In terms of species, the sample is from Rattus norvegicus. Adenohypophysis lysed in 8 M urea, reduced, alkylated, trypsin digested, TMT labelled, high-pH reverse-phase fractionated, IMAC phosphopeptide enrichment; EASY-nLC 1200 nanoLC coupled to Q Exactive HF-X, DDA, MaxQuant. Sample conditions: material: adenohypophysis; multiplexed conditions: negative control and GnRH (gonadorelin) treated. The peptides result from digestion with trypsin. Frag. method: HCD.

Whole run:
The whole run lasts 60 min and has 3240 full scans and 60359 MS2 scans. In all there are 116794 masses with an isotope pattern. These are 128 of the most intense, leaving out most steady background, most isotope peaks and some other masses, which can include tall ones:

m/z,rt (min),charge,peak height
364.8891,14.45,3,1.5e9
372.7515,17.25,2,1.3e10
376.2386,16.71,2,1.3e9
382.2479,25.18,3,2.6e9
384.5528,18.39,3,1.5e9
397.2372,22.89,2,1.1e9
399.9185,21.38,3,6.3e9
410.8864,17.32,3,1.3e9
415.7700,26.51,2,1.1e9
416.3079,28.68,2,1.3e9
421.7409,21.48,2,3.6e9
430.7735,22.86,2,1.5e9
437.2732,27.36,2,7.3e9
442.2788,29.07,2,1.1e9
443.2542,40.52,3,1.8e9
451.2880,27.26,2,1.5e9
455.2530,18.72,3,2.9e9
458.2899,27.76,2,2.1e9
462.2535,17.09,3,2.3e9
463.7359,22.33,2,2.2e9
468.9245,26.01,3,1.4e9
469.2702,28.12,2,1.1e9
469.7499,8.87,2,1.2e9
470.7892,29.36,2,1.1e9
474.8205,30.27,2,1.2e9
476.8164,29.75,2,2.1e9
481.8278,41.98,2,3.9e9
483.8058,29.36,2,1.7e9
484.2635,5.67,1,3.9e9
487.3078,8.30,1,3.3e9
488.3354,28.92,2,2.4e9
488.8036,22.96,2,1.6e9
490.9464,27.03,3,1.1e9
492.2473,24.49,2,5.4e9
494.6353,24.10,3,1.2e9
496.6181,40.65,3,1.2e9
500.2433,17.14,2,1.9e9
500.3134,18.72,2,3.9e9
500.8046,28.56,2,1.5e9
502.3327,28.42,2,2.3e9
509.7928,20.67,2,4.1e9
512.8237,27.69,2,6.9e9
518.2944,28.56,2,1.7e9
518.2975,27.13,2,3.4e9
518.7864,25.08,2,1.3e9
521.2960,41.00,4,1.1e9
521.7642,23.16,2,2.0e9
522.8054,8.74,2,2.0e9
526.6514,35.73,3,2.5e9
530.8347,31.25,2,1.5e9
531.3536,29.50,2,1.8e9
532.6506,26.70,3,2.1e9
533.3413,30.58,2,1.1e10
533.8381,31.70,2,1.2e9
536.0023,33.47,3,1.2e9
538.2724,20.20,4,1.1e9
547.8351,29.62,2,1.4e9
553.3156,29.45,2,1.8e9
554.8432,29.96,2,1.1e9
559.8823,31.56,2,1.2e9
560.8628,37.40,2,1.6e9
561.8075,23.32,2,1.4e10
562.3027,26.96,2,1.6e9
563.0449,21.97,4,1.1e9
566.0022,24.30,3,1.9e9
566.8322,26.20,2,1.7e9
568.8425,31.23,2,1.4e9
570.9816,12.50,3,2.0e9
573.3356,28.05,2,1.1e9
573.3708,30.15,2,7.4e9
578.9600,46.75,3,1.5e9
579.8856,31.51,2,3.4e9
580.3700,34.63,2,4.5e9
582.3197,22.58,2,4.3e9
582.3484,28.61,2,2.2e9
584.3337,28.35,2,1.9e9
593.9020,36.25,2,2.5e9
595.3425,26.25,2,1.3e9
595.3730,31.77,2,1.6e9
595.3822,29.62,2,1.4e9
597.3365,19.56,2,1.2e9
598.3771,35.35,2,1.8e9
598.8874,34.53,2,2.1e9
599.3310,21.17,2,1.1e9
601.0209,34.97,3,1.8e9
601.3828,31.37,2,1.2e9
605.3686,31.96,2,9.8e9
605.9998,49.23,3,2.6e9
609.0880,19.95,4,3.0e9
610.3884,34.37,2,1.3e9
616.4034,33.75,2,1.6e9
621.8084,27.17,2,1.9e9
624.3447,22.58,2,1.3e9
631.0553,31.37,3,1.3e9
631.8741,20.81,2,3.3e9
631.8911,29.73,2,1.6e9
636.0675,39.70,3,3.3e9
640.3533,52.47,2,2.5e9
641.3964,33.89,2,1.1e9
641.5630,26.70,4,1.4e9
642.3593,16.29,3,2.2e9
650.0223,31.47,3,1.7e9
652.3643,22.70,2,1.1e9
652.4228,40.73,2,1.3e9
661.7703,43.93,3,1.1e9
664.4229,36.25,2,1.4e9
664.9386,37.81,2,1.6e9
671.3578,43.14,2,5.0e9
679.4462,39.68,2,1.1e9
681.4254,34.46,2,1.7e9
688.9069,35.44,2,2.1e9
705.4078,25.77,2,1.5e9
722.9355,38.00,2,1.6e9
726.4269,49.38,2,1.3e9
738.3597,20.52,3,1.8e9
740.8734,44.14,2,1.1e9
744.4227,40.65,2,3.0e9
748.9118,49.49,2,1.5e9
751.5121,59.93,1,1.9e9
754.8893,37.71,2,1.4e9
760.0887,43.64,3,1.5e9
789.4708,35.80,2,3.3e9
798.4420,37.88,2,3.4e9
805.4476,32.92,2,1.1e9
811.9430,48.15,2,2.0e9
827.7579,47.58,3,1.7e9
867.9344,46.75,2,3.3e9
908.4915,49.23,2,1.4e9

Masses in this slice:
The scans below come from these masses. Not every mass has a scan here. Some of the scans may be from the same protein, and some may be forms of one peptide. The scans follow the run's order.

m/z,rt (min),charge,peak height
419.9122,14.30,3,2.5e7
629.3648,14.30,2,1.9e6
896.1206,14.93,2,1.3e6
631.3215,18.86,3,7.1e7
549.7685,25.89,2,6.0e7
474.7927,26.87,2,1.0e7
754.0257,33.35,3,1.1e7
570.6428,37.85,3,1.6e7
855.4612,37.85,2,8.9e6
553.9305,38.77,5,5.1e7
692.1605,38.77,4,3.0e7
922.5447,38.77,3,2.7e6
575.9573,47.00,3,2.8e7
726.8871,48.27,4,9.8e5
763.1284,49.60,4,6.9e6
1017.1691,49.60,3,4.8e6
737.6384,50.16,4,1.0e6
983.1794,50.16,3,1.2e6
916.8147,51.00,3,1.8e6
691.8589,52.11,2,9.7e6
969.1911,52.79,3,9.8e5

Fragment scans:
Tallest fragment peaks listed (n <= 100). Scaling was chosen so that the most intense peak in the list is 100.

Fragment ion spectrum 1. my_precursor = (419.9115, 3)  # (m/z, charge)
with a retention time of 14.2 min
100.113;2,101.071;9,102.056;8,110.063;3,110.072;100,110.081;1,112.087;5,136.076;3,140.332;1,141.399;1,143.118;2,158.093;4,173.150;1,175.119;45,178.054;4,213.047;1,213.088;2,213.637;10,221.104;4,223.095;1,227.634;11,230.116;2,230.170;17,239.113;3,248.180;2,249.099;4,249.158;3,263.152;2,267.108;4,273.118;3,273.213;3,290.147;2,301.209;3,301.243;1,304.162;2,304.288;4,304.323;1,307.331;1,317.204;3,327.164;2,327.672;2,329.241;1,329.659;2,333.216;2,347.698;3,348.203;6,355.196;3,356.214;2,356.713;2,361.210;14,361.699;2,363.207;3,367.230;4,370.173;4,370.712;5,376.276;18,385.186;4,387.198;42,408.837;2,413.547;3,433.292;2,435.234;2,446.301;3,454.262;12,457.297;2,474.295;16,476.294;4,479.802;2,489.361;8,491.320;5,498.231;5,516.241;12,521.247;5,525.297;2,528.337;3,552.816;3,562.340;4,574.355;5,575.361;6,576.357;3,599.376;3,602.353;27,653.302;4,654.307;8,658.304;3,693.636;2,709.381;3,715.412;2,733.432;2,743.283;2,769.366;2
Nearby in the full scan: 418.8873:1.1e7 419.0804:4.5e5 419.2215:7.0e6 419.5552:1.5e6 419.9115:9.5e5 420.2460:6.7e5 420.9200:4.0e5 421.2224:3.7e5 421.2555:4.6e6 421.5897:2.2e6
Interpretation: [TMT6plex]-SHAEDLK[TMT6plex] (strong, 95%)
What each peak is:
* 102.056 = imm(E)
* 110.072 = imm(H)
* 227.634 = b2(2+)
* 230.170 = intact tag
* 263.152 = b3(2+)
* 317.204 = b1
* 327.672 = b4(2+)
* 376.276 = y1
* 385.186 = b5(2+)
* 454.262 = b2
* 489.361 = y2
* 525.297 = b3
* 715.412 = y4-H2O
* 733.432 = y4
* 769.366 = b5

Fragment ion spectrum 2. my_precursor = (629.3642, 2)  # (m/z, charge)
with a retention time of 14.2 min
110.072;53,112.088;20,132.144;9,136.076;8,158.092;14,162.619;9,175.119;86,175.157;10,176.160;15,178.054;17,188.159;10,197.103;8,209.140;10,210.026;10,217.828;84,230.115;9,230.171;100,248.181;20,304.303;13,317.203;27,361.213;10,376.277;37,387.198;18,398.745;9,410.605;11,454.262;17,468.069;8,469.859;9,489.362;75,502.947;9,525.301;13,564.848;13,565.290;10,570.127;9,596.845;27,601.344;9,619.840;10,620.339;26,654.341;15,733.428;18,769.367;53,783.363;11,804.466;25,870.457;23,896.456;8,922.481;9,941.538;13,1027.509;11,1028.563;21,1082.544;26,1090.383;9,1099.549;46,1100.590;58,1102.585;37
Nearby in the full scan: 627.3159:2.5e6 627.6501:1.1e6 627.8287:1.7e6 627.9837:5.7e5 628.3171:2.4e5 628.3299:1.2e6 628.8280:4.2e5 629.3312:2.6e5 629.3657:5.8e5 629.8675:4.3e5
The same neutral mass as scan 1, at another charge and at about the same time. The peaks in common include that scan's b1, b2, b3, b5, y1, y2 and y4.
Interpretation: [TMT6plex]-SHAEDLK[TMT6plex] (very strong, 99%)
What each peak is:
* 110.072 = imm(H)
* 230.171 = intact tag
* 317.203 = b1
* 376.277 = y1
* 454.262 = b2
* 489.362 = y2
* 525.301 = b3
* 654.341 = b4
* 733.428 = y4
* 769.367 = b5
* 804.466 = y5
* 941.538 = y6

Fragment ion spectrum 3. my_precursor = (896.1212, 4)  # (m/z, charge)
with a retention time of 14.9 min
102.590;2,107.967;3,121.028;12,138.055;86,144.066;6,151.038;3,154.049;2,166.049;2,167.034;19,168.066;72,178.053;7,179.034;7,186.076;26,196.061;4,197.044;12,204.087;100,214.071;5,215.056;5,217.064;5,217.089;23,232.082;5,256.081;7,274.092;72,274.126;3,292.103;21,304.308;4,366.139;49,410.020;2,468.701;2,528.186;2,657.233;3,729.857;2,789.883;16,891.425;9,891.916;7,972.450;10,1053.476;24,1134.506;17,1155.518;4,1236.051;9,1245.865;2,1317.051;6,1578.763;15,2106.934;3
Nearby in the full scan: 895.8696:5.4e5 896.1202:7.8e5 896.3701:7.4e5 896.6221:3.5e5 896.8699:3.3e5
Interpretation: none found

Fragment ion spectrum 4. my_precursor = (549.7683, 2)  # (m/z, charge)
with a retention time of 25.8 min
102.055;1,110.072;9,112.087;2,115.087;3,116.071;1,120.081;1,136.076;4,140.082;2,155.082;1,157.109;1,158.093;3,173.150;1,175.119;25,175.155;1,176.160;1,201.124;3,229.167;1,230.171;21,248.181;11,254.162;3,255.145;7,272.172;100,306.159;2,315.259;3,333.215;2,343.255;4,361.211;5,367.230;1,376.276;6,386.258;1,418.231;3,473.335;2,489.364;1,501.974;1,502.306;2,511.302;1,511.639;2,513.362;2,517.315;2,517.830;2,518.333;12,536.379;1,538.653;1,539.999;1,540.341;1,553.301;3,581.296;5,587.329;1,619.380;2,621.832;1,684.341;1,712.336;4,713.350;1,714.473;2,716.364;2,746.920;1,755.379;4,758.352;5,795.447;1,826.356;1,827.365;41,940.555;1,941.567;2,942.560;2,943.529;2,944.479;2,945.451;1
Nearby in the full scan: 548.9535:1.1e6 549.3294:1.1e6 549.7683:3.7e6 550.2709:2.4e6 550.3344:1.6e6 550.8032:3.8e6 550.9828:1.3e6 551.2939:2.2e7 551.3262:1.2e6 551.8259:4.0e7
Interpretation: [TMT6plex]-MGYMDPR (moderate, 75%)
What each peak is:
* 112.087 = imm(R-NH3)
* 136.076 = imm(Y)
* 157.109 = y1-H2O
* 158.093 = y1-NH3
* 175.119 = y1
* 230.171 = intact tag
* 254.162 = y2-H2O
* 255.145 = y2-NH3
* 272.172 = y2
* 333.215 = a1
* 361.211 = b1
* 418.231 = b2
* 553.301 = a3
* 581.296 = b3
* 684.341 = a4
* 712.336 = b4
* 827.365 = b5

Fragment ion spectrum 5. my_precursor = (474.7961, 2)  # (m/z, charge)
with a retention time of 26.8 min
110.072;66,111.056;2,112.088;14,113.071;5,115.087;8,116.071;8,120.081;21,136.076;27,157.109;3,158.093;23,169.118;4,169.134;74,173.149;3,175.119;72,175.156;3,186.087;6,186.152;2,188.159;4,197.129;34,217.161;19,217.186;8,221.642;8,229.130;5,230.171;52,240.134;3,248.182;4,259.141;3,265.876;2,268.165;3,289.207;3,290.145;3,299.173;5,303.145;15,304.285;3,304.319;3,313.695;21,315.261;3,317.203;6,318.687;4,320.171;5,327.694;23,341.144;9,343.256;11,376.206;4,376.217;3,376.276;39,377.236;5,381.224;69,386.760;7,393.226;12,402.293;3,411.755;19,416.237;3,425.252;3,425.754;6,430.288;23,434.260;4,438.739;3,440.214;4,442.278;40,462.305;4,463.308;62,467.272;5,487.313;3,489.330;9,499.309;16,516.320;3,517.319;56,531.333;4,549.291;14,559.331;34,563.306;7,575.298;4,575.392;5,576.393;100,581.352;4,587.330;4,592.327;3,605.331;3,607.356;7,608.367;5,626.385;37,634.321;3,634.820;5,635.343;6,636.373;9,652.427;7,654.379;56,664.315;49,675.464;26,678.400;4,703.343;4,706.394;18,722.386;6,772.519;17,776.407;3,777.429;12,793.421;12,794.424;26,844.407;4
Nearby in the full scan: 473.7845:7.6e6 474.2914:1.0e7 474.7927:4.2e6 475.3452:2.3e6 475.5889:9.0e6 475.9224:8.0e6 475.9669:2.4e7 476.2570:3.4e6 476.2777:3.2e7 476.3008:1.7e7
Interpretation: no peptide assigned

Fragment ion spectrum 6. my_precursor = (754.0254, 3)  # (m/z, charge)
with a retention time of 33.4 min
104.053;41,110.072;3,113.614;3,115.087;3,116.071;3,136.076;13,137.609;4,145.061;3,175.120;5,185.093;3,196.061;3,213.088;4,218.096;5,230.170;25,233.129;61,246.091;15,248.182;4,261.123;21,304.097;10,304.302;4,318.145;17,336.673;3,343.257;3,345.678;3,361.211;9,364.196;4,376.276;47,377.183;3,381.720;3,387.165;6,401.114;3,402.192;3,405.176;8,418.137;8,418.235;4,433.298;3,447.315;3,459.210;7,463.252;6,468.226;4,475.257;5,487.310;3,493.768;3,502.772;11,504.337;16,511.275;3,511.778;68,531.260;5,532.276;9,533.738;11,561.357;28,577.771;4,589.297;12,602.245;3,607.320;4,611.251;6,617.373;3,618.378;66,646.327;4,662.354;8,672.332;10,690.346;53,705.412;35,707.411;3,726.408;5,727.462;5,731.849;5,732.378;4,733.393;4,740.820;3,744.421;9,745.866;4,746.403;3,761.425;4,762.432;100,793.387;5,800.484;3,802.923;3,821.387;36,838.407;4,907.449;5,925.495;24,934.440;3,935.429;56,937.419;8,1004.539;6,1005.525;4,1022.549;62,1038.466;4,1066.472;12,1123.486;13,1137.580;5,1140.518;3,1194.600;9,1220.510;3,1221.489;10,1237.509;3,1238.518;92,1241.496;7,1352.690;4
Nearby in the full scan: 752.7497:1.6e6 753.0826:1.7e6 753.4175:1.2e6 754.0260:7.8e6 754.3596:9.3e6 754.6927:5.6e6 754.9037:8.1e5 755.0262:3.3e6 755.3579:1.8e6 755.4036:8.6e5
Interpretation: [TMT6plex]-MGGGGTMNMGDPYGSGGQK[TMT6plex] (very strong, 99%)
What each peak is:
* 104.053 = imm(M)
* 136.076 = imm(Y)
* 145.061 = internal-GS
* 185.093 = internal-DP-CO
* 213.088 = internal-DP
* 218.096 = internal-MN-CO
* 230.170 = intact tag
* 233.129 = internal-PY-CO
* 246.091 = internal-MN
* 261.123 = internal-PY
* 304.097 = internal-MGD
* 318.145 = internal-PYG
* 361.211 = b1
* 376.276 = y1
* 381.720 = y6(2+)
* 405.176 = internal-PYGS
* 418.137 = internal-NMGD
* 418.235 = b2
* 463.252 = y7(2+)
* 475.257 = b3
* 487.310 = y2-NH3
* 502.772 = y8-H2O(2+)
* 504.337 = y2
* 511.778 = y8(2+)
* 532.276 = b4
* 561.357 = y3
* 589.297 = b5
* 618.378 = y4
* 662.354 = a6
* 672.332 = b6-H2O
* 690.346 = b6
* 705.412 = y5
* 744.421 = y6-H2O
* 762.432 = y6
* 793.387 = a7
* 821.387 = b7
* 925.495 = y7
* 935.429 = b8
* 1004.539 = y8-H2O
* 1005.525 = y8-NH3
* 1022.549 = y8
* 1066.472 = b9
* 1123.486 = b10
* 1137.580 = y9
* 1194.600 = y10
* 1220.510 = b11-H2O
* 1221.489 = b11-NH3
* 1238.518 = b11

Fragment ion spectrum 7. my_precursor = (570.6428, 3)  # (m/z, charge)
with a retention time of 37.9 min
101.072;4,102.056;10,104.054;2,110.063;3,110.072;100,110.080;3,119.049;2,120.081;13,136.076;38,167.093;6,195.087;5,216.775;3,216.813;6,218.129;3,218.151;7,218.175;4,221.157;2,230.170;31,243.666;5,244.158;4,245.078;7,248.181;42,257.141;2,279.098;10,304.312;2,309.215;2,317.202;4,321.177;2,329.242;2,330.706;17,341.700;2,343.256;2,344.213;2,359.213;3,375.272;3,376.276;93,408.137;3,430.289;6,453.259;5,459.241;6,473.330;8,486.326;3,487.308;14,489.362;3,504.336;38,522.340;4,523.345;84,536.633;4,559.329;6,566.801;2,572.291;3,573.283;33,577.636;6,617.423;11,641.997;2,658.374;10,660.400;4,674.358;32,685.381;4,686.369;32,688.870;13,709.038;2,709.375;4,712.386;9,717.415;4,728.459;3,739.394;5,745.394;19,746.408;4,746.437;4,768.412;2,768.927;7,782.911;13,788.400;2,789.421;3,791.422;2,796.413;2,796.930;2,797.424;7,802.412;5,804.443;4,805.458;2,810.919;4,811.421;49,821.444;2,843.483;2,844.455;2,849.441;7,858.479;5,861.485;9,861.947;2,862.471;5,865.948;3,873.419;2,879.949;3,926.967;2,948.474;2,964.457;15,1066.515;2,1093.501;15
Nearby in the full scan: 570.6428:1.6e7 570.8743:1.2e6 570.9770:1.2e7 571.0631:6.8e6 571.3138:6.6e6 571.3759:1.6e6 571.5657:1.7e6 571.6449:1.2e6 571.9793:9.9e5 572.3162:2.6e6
Interpretation: [TMT6plex]-NDNIYDELQK[TMT6plex] (very strong, 99%)
What each peak is:
* 101.072 = imm(Q)
* 102.056 = imm(E)
* 136.076 = imm(Y)
* 230.170 = intact tag
* 244.158 = y2-NH3(2+)
* 309.215 = y3(2+)
* 344.213 = b1
* 376.276 = y1
* 408.137 = internal-YDE
* 459.241 = b2
* 486.326 = y2-H2O
* 487.308 = y2-NH3
* 504.336 = y2
* 573.283 = b3
* 617.423 = y3
* 658.374 = a4
* 686.369 = b4
* 728.459 = y4-H2O
* 843.483 = y5-H2O
* 844.455 = y5-NH3
* 849.441 = b5
* 861.485 = y5
* 964.457 = b6
* 1093.501 = b7

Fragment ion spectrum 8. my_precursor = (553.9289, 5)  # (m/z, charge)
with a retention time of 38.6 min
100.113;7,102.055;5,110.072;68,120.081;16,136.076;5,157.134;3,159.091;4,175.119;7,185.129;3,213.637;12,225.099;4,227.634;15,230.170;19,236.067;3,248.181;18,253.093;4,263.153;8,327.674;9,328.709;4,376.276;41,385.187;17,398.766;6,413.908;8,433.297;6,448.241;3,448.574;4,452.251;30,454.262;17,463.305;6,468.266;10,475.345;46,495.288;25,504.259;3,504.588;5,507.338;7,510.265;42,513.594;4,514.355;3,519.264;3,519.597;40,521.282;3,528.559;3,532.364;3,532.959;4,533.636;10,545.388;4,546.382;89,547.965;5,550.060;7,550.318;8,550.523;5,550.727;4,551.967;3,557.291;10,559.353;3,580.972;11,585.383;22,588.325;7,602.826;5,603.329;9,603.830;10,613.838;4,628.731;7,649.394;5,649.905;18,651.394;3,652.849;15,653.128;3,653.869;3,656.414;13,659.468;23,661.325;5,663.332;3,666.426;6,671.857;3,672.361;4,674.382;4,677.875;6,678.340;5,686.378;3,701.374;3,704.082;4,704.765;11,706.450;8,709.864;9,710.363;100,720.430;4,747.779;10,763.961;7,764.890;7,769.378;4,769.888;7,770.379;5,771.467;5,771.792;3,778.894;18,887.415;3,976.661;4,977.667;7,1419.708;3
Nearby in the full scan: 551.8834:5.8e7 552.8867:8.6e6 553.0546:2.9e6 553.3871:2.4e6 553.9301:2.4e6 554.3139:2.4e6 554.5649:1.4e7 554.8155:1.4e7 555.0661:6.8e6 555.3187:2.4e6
Compared with scan 1, the neutral mass is about 1507.90 Da heavier. Shared peaks include that scan's b2, b2(2+), b3(2+), b4(2+), b5 and b5(2+).
Interpretation: [TMT6plex]-SHAEDLK[TMT6plex]DLEGVK[TMT6plex]PAVLTR (very strong, 99%)
What each peak is:
* 102.055 = imm(E)
* 110.072 = imm(H)
* 175.119 = y1
* 227.634 = b2(2+)
* 230.170 = intact tag
* 263.153 = b3(2+)
* 327.674 = b4(2+)
* 328.709 = y6(2+)
* 385.187 = b5(2+)
* 413.908 = b7(3+)
* 452.251 = b8(3+)
* 454.262 = b2
* 507.338 = y7(2+)
* 514.355 = internal-GVK[TMT6plex]
* 532.959 = b10(3+)
* 550.523 = parent-NH3(5+)
* 550.727 = parent-NH3(5+)+i
* 551.967 = b11(3+)
* 559.353 = y5
* 585.383 = y9(2+)
* 628.731 = y13(3+)
* 649.905 = y10(2+)
* 656.414 = y6
* 666.426 = y14(3+)
* 677.875 = b8(2+)
* 704.082 = b13(3+)
* 704.765 = y15(3+)
* 706.450 = y11(2+)
* 747.779 = y16(3+)
* 763.961 = y12(2+)
* 769.378 = b5
* 771.467 = y17(3+)

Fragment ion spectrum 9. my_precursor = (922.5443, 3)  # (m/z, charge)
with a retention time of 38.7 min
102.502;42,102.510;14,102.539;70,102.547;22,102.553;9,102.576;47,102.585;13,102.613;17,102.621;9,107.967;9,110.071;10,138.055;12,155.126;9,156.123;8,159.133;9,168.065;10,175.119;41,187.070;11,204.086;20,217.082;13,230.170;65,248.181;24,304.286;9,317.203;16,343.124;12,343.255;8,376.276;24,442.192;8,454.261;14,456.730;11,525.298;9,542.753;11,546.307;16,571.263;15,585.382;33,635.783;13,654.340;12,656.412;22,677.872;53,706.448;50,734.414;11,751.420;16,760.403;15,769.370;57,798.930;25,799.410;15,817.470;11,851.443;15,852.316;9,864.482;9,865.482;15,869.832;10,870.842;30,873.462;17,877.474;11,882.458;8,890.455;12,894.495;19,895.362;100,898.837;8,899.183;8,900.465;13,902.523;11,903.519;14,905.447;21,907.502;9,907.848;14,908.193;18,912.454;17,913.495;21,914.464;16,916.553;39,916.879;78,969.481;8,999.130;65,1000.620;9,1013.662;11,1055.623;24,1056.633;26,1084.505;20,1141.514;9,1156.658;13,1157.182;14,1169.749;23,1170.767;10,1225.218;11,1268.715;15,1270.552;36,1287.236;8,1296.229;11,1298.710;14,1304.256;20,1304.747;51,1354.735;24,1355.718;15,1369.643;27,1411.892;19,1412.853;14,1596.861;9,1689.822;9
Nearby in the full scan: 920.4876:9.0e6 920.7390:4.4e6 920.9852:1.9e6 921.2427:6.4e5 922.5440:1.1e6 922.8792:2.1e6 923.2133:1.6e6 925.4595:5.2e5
Same neutral mass as scan 8, at another charge and at about the same time. The peaks in common include that scan's b2, b5, b8(2+), y1, y6, y9(2+) and y11(2+).
Interpretation: [TMT6plex]-SHAEDLK[TMT6plex]DLEGVK[TMT6plex]PAVLTR (very strong, 99%)
What each peak is:
* 110.071 = imm(H)
* 175.119 = y1
* 230.170 = intact tag
* 317.203 = b1
* 454.261 = b2
* 525.298 = b3
* 585.382 = y9(2+)
* 654.340 = b4
* 656.412 = y6
* 677.872 = b8(2+)
* 706.448 = y11(2+)
* 734.414 = b9(2+)
* 769.370 = b5
* 798.930 = b10(2+)
* 882.458 = b6
* 916.553 = parent-H2O(3+)
* 916.879 = parent-NH3(3+)
* 999.130 = y14(2+)
* 1013.662 = y7
* 1055.623 = b13(2+)
* 1056.633 = y15(2+)
* 1169.749 = y9
* 1225.218 = y18(2+)
* 1287.236 = b18-H2O(2+)
* 1296.229 = b18(2+)
* 1354.735 = b8
* 1411.892 = y11
* 1596.861 = b10

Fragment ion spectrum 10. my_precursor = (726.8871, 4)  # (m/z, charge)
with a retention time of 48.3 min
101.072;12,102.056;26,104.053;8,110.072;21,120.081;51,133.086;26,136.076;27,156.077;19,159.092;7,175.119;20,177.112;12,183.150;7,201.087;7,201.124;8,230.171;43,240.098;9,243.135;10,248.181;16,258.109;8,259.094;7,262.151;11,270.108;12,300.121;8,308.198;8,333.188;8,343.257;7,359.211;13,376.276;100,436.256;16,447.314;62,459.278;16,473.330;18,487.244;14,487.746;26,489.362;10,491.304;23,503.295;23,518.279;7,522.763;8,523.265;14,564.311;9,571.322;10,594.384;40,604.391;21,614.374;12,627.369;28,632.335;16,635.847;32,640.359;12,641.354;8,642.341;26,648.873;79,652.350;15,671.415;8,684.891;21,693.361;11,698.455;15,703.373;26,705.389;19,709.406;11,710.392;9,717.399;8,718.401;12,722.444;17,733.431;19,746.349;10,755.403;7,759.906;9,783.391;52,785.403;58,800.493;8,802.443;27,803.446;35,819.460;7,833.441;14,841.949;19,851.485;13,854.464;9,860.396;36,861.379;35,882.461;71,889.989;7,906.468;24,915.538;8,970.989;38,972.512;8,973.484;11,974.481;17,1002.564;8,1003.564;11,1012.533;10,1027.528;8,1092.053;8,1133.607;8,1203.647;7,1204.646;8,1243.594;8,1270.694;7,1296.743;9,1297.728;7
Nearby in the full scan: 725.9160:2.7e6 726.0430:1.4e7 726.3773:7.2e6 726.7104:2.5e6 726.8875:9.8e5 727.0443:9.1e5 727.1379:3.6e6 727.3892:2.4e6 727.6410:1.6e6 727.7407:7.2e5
Interpretation: [TMT6plex]-RIDTPSLEEPSDLEELEQFAK[TMT6plex] (very strong, 99%)
What each peak is:
* 101.072 = imm(Q)
* 102.056 = imm(E)
* 120.081 = imm(F)
* 230.171 = intact tag
* 300.121 = internal-PSD
* 376.276 = y1
* 447.314 = y2
* 571.322 = b8(2+)
* 594.384 = y3
* 635.847 = b9(2+)
* 722.444 = y4
* 785.403 = b12(2+)
* 833.441 = b13-NH3(2+)
* 841.949 = b13(2+)
* 851.485 = y5
* 882.461 = y13(2+)
* 906.468 = b14(2+)
* 970.989 = b15(2+)
* 1027.528 = b16(2+)
* 1092.053 = b17(2+)
* 1204.646 = y8-H2O
* 1270.694 = b9
Apparently also in the isolation window: [TMT6plex]-DTNGENIAESLVAEGLASR [z=3] - y1 175.119, y2 262.151, y3 333.188, y5 503.295, y6 632.335, y7 703.373, b5 746.349, y8 802.443, b6 860.396, b7 973.484, y10 1002.564

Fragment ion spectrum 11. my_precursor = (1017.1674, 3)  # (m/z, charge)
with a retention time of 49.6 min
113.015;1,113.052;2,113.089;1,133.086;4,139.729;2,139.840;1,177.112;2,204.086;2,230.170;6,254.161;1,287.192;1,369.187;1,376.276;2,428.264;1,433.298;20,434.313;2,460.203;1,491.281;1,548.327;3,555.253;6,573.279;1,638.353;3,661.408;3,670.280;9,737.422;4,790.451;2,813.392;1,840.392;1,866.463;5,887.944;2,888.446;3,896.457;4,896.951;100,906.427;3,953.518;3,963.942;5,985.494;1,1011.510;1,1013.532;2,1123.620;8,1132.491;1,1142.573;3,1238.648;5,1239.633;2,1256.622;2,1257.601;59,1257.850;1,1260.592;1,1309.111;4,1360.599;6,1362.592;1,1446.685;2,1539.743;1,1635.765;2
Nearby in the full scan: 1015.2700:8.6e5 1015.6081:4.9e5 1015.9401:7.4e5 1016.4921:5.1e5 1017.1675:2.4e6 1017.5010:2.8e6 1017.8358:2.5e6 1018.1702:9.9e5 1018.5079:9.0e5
Interpretation: [TMT6plex]-GFGFVEFEDPRDADDAVYELDGK[TMT6plex] (very strong, 99%)
What each peak is:
* 230.170 = intact tag
* 254.161 = internal-PR
* 287.192 = b1
* 369.187 = internal-DPR
* 376.276 = y1
* 433.298 = y2
* 491.281 = b3
* 548.327 = y3
* 555.253 = internal-PRDAD
* 638.353 = b4
* 661.408 = y4
* 670.280 = internal-PRDADD
* 737.422 = b5
* 790.451 = y5
* 813.392 = b12(2+)
* 840.392 = b13-NH3(2+)
* 866.463 = b6
* 887.944 = y14-H2O(2+)
* 888.446 = y14-NH3(2+)
* 896.951 = y14(2+)
* 906.427 = b14(2+)
* 953.518 = y6
* 963.942 = b15(2+)
* 1013.532 = b7
* 1123.620 = y8
* 1142.573 = b8
* 1238.648 = y9
* 1257.601 = b9
* 1309.111 = b21(2+)
* 1539.743 = y12

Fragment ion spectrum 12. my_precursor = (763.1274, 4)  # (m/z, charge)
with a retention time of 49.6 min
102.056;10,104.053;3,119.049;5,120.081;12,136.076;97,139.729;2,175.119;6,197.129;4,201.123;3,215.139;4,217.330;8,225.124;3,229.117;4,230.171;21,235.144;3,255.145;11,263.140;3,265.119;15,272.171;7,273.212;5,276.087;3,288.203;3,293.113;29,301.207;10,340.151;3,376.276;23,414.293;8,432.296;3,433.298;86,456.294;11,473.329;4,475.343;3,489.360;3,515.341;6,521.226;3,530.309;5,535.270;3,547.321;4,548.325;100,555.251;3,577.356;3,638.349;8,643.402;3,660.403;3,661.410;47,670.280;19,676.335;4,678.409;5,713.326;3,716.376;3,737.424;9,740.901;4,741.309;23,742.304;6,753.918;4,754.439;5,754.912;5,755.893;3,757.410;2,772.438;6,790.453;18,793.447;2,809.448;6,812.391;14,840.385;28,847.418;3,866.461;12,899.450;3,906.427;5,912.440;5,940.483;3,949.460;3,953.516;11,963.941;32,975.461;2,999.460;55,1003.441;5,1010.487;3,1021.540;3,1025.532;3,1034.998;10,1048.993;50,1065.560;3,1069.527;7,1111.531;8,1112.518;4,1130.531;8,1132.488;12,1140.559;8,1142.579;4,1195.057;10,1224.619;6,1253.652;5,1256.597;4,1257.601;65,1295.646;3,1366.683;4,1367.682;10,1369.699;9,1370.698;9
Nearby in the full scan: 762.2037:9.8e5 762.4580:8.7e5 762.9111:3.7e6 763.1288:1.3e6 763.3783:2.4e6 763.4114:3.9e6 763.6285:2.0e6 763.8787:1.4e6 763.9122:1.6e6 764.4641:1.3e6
Same neutral mass as scan 11, in a different charge state and at about the same time. The peaks in common include scan 11's b14(2+), b15(2+), y1, y2, y3, y4, y5 and y6.
Interpretation: [TMT6plex]-GFGFVEFEDPRDADDAVYELDGK[TMT6plex] (very strong, 99%)
What each peak is:
* 102.056 = imm(E)
* 120.081 = imm(F)
* 136.076 = imm(Y)
* 201.123 = internal-VE-CO
* 229.117 = internal-VE
* 230.171 = intact tag
* 235.144 = internal-VY-CO
* 263.140 = internal-VY
* 265.119 = internal-YE-CO
* 293.113 = internal-YE
* 376.276 = y1
* 433.298 = y2
* 521.226 = internal-YELD
* 548.325 = y3
* 555.251 = internal-PRDAD
* 638.349 = b4
* 643.402 = y4-H2O
* 661.410 = y4
* 670.280 = internal-PRDADD
* 737.424 = b5
* 772.438 = y5-H2O
* 790.453 = y5
* 866.461 = b6
* 906.427 = b14(2+)
* 953.516 = y6
* 963.941 = b15(2+)
* 999.460 = b16(2+)
* 1048.993 = b17(2+)
* 1130.531 = b18(2+)
* 1142.579 = b8
* 1195.057 = b19(2+)
* 1257.601 = b9
Apparently also in the isolation window: [TMT6plex]-ALTYMMEALPR [z=2] - y1 175.119, y2 272.171, b2 414.293, y4 456.294, b3 515.341, b4 678.409, y6 716.376, b5 809.448, y7 847.418, b6 940.483, y8 1010.487, b7 1069.527, y9 1111.531, b8 1140.559, y10 1224.619, b9 1253.652

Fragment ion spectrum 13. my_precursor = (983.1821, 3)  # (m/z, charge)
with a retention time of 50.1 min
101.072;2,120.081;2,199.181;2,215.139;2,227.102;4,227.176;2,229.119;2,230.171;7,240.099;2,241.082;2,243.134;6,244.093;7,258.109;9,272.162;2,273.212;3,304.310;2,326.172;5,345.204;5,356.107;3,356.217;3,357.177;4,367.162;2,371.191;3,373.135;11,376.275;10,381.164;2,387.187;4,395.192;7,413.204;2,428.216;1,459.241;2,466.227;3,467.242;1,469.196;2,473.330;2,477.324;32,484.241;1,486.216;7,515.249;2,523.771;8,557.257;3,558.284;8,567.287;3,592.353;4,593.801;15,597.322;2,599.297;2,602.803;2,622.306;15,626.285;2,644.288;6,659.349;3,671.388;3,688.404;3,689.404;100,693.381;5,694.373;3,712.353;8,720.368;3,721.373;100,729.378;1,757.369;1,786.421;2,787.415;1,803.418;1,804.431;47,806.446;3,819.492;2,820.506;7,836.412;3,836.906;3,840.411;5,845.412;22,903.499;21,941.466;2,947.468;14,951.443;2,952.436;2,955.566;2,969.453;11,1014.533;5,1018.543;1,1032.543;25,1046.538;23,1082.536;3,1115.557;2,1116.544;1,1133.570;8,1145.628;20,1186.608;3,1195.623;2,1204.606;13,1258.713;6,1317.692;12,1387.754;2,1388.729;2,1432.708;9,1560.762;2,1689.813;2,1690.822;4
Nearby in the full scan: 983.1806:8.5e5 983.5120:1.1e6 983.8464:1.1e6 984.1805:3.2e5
Interpretation: [TMT6plex]-DNYVPEVSALDQEIIEVDPDTK[TMT6plex] (very strong, 99%)
What each peak is:
* 101.072 = imm(Q)
* 199.181 = internal-II-CO
* 215.139 = internal-EI-CO
* 227.102 = internal-PE
* 227.176 = internal-II
* 229.119 = internal-EV
* 230.171 = intact tag
* 240.099 = internal-QE-H2O
* 243.134 = internal-EI
* 244.093 = internal-DQ
* 258.109 = internal-QE
* 272.162 = internal-SAL
* 326.172 = internal-VPE
* 356.217 = internal-EII
* 357.177 = internal-LDQ
* 371.191 = internal-QEI
* 373.135 = internal-DQE
* 376.275 = y1
* 387.187 = internal-EVSA
* 413.204 = internal-PEVS
* 428.216 = internal-ALDQ
* 459.241 = b2
* 477.324 = y2
* 484.241 = internal-PEVSA
* 592.353 = y3
* 597.322 = internal-PEVSAL
* 622.306 = b3
* 671.388 = y4-H2O
* 689.404 = y4
* 693.381 = a4
* 721.373 = b4
* 786.421 = y5-H2O
* 804.431 = y5
* 903.499 = y6
* 947.468 = b6
* 1014.533 = y7-H2O
* 1018.543 = a7
* 1032.543 = y7
* 1046.538 = b7
* 1115.557 = b8-H2O
* 1116.544 = b8-NH3
* 1133.570 = b8
* 1145.628 = y8
* 1204.606 = b9
* 1258.713 = y9
* 1317.692 = b10
* 1387.754 = y10
* 1432.708 = b11
* 1689.813 = b13
* 1690.822 = b13+i

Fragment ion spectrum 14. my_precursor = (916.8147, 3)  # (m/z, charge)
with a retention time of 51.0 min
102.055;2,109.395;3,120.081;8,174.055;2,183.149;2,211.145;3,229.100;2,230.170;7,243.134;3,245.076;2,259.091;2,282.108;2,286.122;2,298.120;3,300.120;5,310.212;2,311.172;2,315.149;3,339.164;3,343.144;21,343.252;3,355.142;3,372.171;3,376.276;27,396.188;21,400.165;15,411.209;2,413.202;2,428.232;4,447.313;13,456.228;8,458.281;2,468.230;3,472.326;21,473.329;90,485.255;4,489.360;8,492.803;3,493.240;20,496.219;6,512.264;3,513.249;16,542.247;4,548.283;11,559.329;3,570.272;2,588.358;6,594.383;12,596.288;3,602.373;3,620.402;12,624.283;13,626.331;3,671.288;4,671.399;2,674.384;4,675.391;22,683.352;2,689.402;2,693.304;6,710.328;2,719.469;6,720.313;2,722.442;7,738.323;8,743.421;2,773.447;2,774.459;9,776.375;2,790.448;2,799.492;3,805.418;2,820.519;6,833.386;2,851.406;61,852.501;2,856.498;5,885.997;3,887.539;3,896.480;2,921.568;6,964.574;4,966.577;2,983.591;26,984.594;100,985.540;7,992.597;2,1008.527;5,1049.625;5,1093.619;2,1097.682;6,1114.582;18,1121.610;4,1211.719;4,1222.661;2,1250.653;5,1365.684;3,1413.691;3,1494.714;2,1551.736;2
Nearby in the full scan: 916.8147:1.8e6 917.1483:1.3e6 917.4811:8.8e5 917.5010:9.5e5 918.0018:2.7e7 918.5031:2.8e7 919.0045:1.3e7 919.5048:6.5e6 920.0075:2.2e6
Against scan 10, the neutral mass is about 156.10 Da lighter. The peaks in common include scan 10's y1, y2, y3 and y4. Shifted by that mass: that scan's b9 to 1114.582 (b8 here).
Interpretation: [TMT6plex]-IDTPSLEEPSDLEELEQFAK[TMT6plex] (strong, 90%)
What each peak is:
* 102.055 = imm(E)
* 120.081 = imm(F)
* 230.170 = intact tag
* 343.252 = b1
* 376.276 = y1
* 447.313 = y2
* 458.281 = b2
* 559.329 = b3
* 594.383 = y3
* 722.442 = y4
* 743.421 = b5
* 856.498 = b6
* 964.574 = y6
* 985.540 = b7
* 1093.619 = y7
* 1114.582 = b8
* 1222.661 = y8
* 1413.691 = b11

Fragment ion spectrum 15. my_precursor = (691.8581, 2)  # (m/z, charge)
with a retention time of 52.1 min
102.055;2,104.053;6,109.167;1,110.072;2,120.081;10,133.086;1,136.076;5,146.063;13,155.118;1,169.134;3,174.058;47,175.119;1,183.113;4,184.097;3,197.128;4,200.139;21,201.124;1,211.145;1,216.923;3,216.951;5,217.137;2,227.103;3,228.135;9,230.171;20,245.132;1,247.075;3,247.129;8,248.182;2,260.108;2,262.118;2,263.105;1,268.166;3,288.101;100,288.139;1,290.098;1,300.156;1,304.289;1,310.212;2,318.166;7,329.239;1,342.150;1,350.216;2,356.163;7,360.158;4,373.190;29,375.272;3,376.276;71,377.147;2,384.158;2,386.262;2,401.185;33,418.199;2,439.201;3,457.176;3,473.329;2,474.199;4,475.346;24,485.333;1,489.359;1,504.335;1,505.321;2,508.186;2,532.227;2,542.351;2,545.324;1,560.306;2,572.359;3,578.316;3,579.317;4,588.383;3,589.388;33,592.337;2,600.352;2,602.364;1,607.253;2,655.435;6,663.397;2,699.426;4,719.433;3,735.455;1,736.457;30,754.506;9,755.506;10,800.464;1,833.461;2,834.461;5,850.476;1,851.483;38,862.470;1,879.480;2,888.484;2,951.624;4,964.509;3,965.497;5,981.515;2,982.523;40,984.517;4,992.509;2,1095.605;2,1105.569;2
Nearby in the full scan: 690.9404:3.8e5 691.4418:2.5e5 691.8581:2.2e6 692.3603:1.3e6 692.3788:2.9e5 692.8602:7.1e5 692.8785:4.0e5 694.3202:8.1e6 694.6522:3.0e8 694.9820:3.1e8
Interpretation: [Acetyl]-MNIMDFNVK[TMT6plex] (very strong, 99%)
What each peak is:
* 104.053 = imm(M)
* 120.081 = imm(F)
* 146.063 = a1
* 174.058 = b1
* 200.139 = internal-NI-CO
* 217.137 = internal-IM-CO
* 228.135 = internal-NI
* 230.171 = intact tag
* 245.132 = internal-IM
* 247.075 = internal-MD
* 260.108 = a2
* 262.118 = internal-FN
* 263.105 = internal-DF
* 288.101 = b2
* 360.158 = internal-IMD
* 373.190 = a3
* 376.276 = y1
* 377.147 = internal-DFN
* 384.158 = b3-NH3
* 401.185 = b3
* 474.199 = internal-NIMD
* 475.346 = y2
* 508.186 = internal-MDFN
* 532.227 = b4
* 572.359 = y3-NH3
* 589.388 = y3
* 719.433 = y4-NH3
* 736.457 = y4
* 834.461 = y5-NH3
* 851.483 = y5
* 964.509 = y6-H2O
* 965.497 = y6-NH3
* 982.523 = y6
* 1095.605 = y7

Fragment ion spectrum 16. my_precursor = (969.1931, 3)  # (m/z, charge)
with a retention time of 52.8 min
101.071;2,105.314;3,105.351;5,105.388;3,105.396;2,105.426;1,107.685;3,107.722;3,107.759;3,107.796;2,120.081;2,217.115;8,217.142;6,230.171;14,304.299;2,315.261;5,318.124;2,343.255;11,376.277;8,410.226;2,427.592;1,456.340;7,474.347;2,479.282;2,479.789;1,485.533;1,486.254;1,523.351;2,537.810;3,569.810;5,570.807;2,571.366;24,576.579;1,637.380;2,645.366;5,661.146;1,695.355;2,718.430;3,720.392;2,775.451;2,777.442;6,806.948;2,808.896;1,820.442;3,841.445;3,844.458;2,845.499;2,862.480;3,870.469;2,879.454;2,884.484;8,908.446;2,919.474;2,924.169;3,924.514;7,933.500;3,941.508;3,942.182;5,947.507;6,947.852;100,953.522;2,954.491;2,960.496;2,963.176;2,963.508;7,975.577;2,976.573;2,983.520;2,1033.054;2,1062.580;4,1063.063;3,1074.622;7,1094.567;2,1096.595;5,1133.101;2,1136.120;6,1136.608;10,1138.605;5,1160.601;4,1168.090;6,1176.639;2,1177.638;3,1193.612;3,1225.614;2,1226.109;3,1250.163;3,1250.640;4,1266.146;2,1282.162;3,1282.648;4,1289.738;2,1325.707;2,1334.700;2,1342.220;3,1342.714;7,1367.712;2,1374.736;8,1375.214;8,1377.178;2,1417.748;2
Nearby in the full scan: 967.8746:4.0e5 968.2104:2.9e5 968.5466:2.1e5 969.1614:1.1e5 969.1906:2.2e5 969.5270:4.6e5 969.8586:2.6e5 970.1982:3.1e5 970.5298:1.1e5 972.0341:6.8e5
Interpretation: none found

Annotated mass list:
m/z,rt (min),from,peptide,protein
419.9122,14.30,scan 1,[TMT6plex]-SHAEDLK[TMT6plex],Slc4a1
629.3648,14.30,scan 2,[TMT6plex]-SHAEDLK[TMT6plex],Slc4a1
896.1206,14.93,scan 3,unlabelled,-
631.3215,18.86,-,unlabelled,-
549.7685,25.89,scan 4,[TMT6plex]-MGYMDPR (uncertain),"Sfpq, if the peptide is right"
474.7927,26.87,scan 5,unlabelled,-
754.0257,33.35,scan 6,[TMT6plex]-MGGGGTMNMGDPYGSGGQK[TMT6plex],Sfpq
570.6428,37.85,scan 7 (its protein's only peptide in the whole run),[TMT6plex]-NDNIYDELQK[TMT6plex],Fhit (rests on one peptide)
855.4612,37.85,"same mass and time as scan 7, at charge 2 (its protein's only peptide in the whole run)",[TMT6plex]-NDNIYDELQK[TMT6plex],Fhit (rests on one peptide)
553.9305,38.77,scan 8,[TMT6plex]-SHAEDLK[TMT6plex]DLEGVK[TMT6plex]PAVLTR,Slc4a1
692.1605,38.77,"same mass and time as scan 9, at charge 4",[TMT6plex]-SHAEDLK[TMT6plex]DLEGVK[TMT6plex]PAVLTR,Slc4a1
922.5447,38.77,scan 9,[TMT6plex]-SHAEDLK[TMT6plex]DLEGVK[TMT6plex]PAVLTR,Slc4a1
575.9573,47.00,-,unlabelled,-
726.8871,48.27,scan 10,[TMT6plex]-RIDTPSLEEPSDLEELEQFAK[TMT6plex],Pou2f1
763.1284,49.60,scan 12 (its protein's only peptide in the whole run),[TMT6plex]-GFGFVEFEDPRDADDAVYELDGK[TMT6plex],Srsf5 (rests on one peptide)
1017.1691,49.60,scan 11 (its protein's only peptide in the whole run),[TMT6plex]-GFGFVEFEDPRDADDAVYELDGK[TMT6plex],Srsf5 (rests on one peptide)
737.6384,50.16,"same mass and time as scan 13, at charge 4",[TMT6plex]-DNYVPEVSALDQEIIEVDPDTK[TMT6plex],Rps17
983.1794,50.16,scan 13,[TMT6plex]-DNYVPEVSALDQEIIEVDPDTK[TMT6plex],Rps17
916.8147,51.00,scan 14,[TMT6plex]-IDTPSLEEPSDLEELEQFAK[TMT6plex],Pou2f1
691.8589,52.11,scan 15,[Acetyl]-MNIMDFNVK[TMT6plex],Sh3glb1
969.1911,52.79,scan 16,unlabelled,-

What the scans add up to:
- Scans 1, 2, 8 and 9: 2 peptides of Band 3 anion transport protein (Slc4a1, P23562). These scans cover residues 176-194 of its 927 residues.
- Scans 10 and 14: 2 peptides of POU domain, class 2, transcription factor 1 (Pou2f1, P31503). These scans cover residues 160-180 of its 632 residues.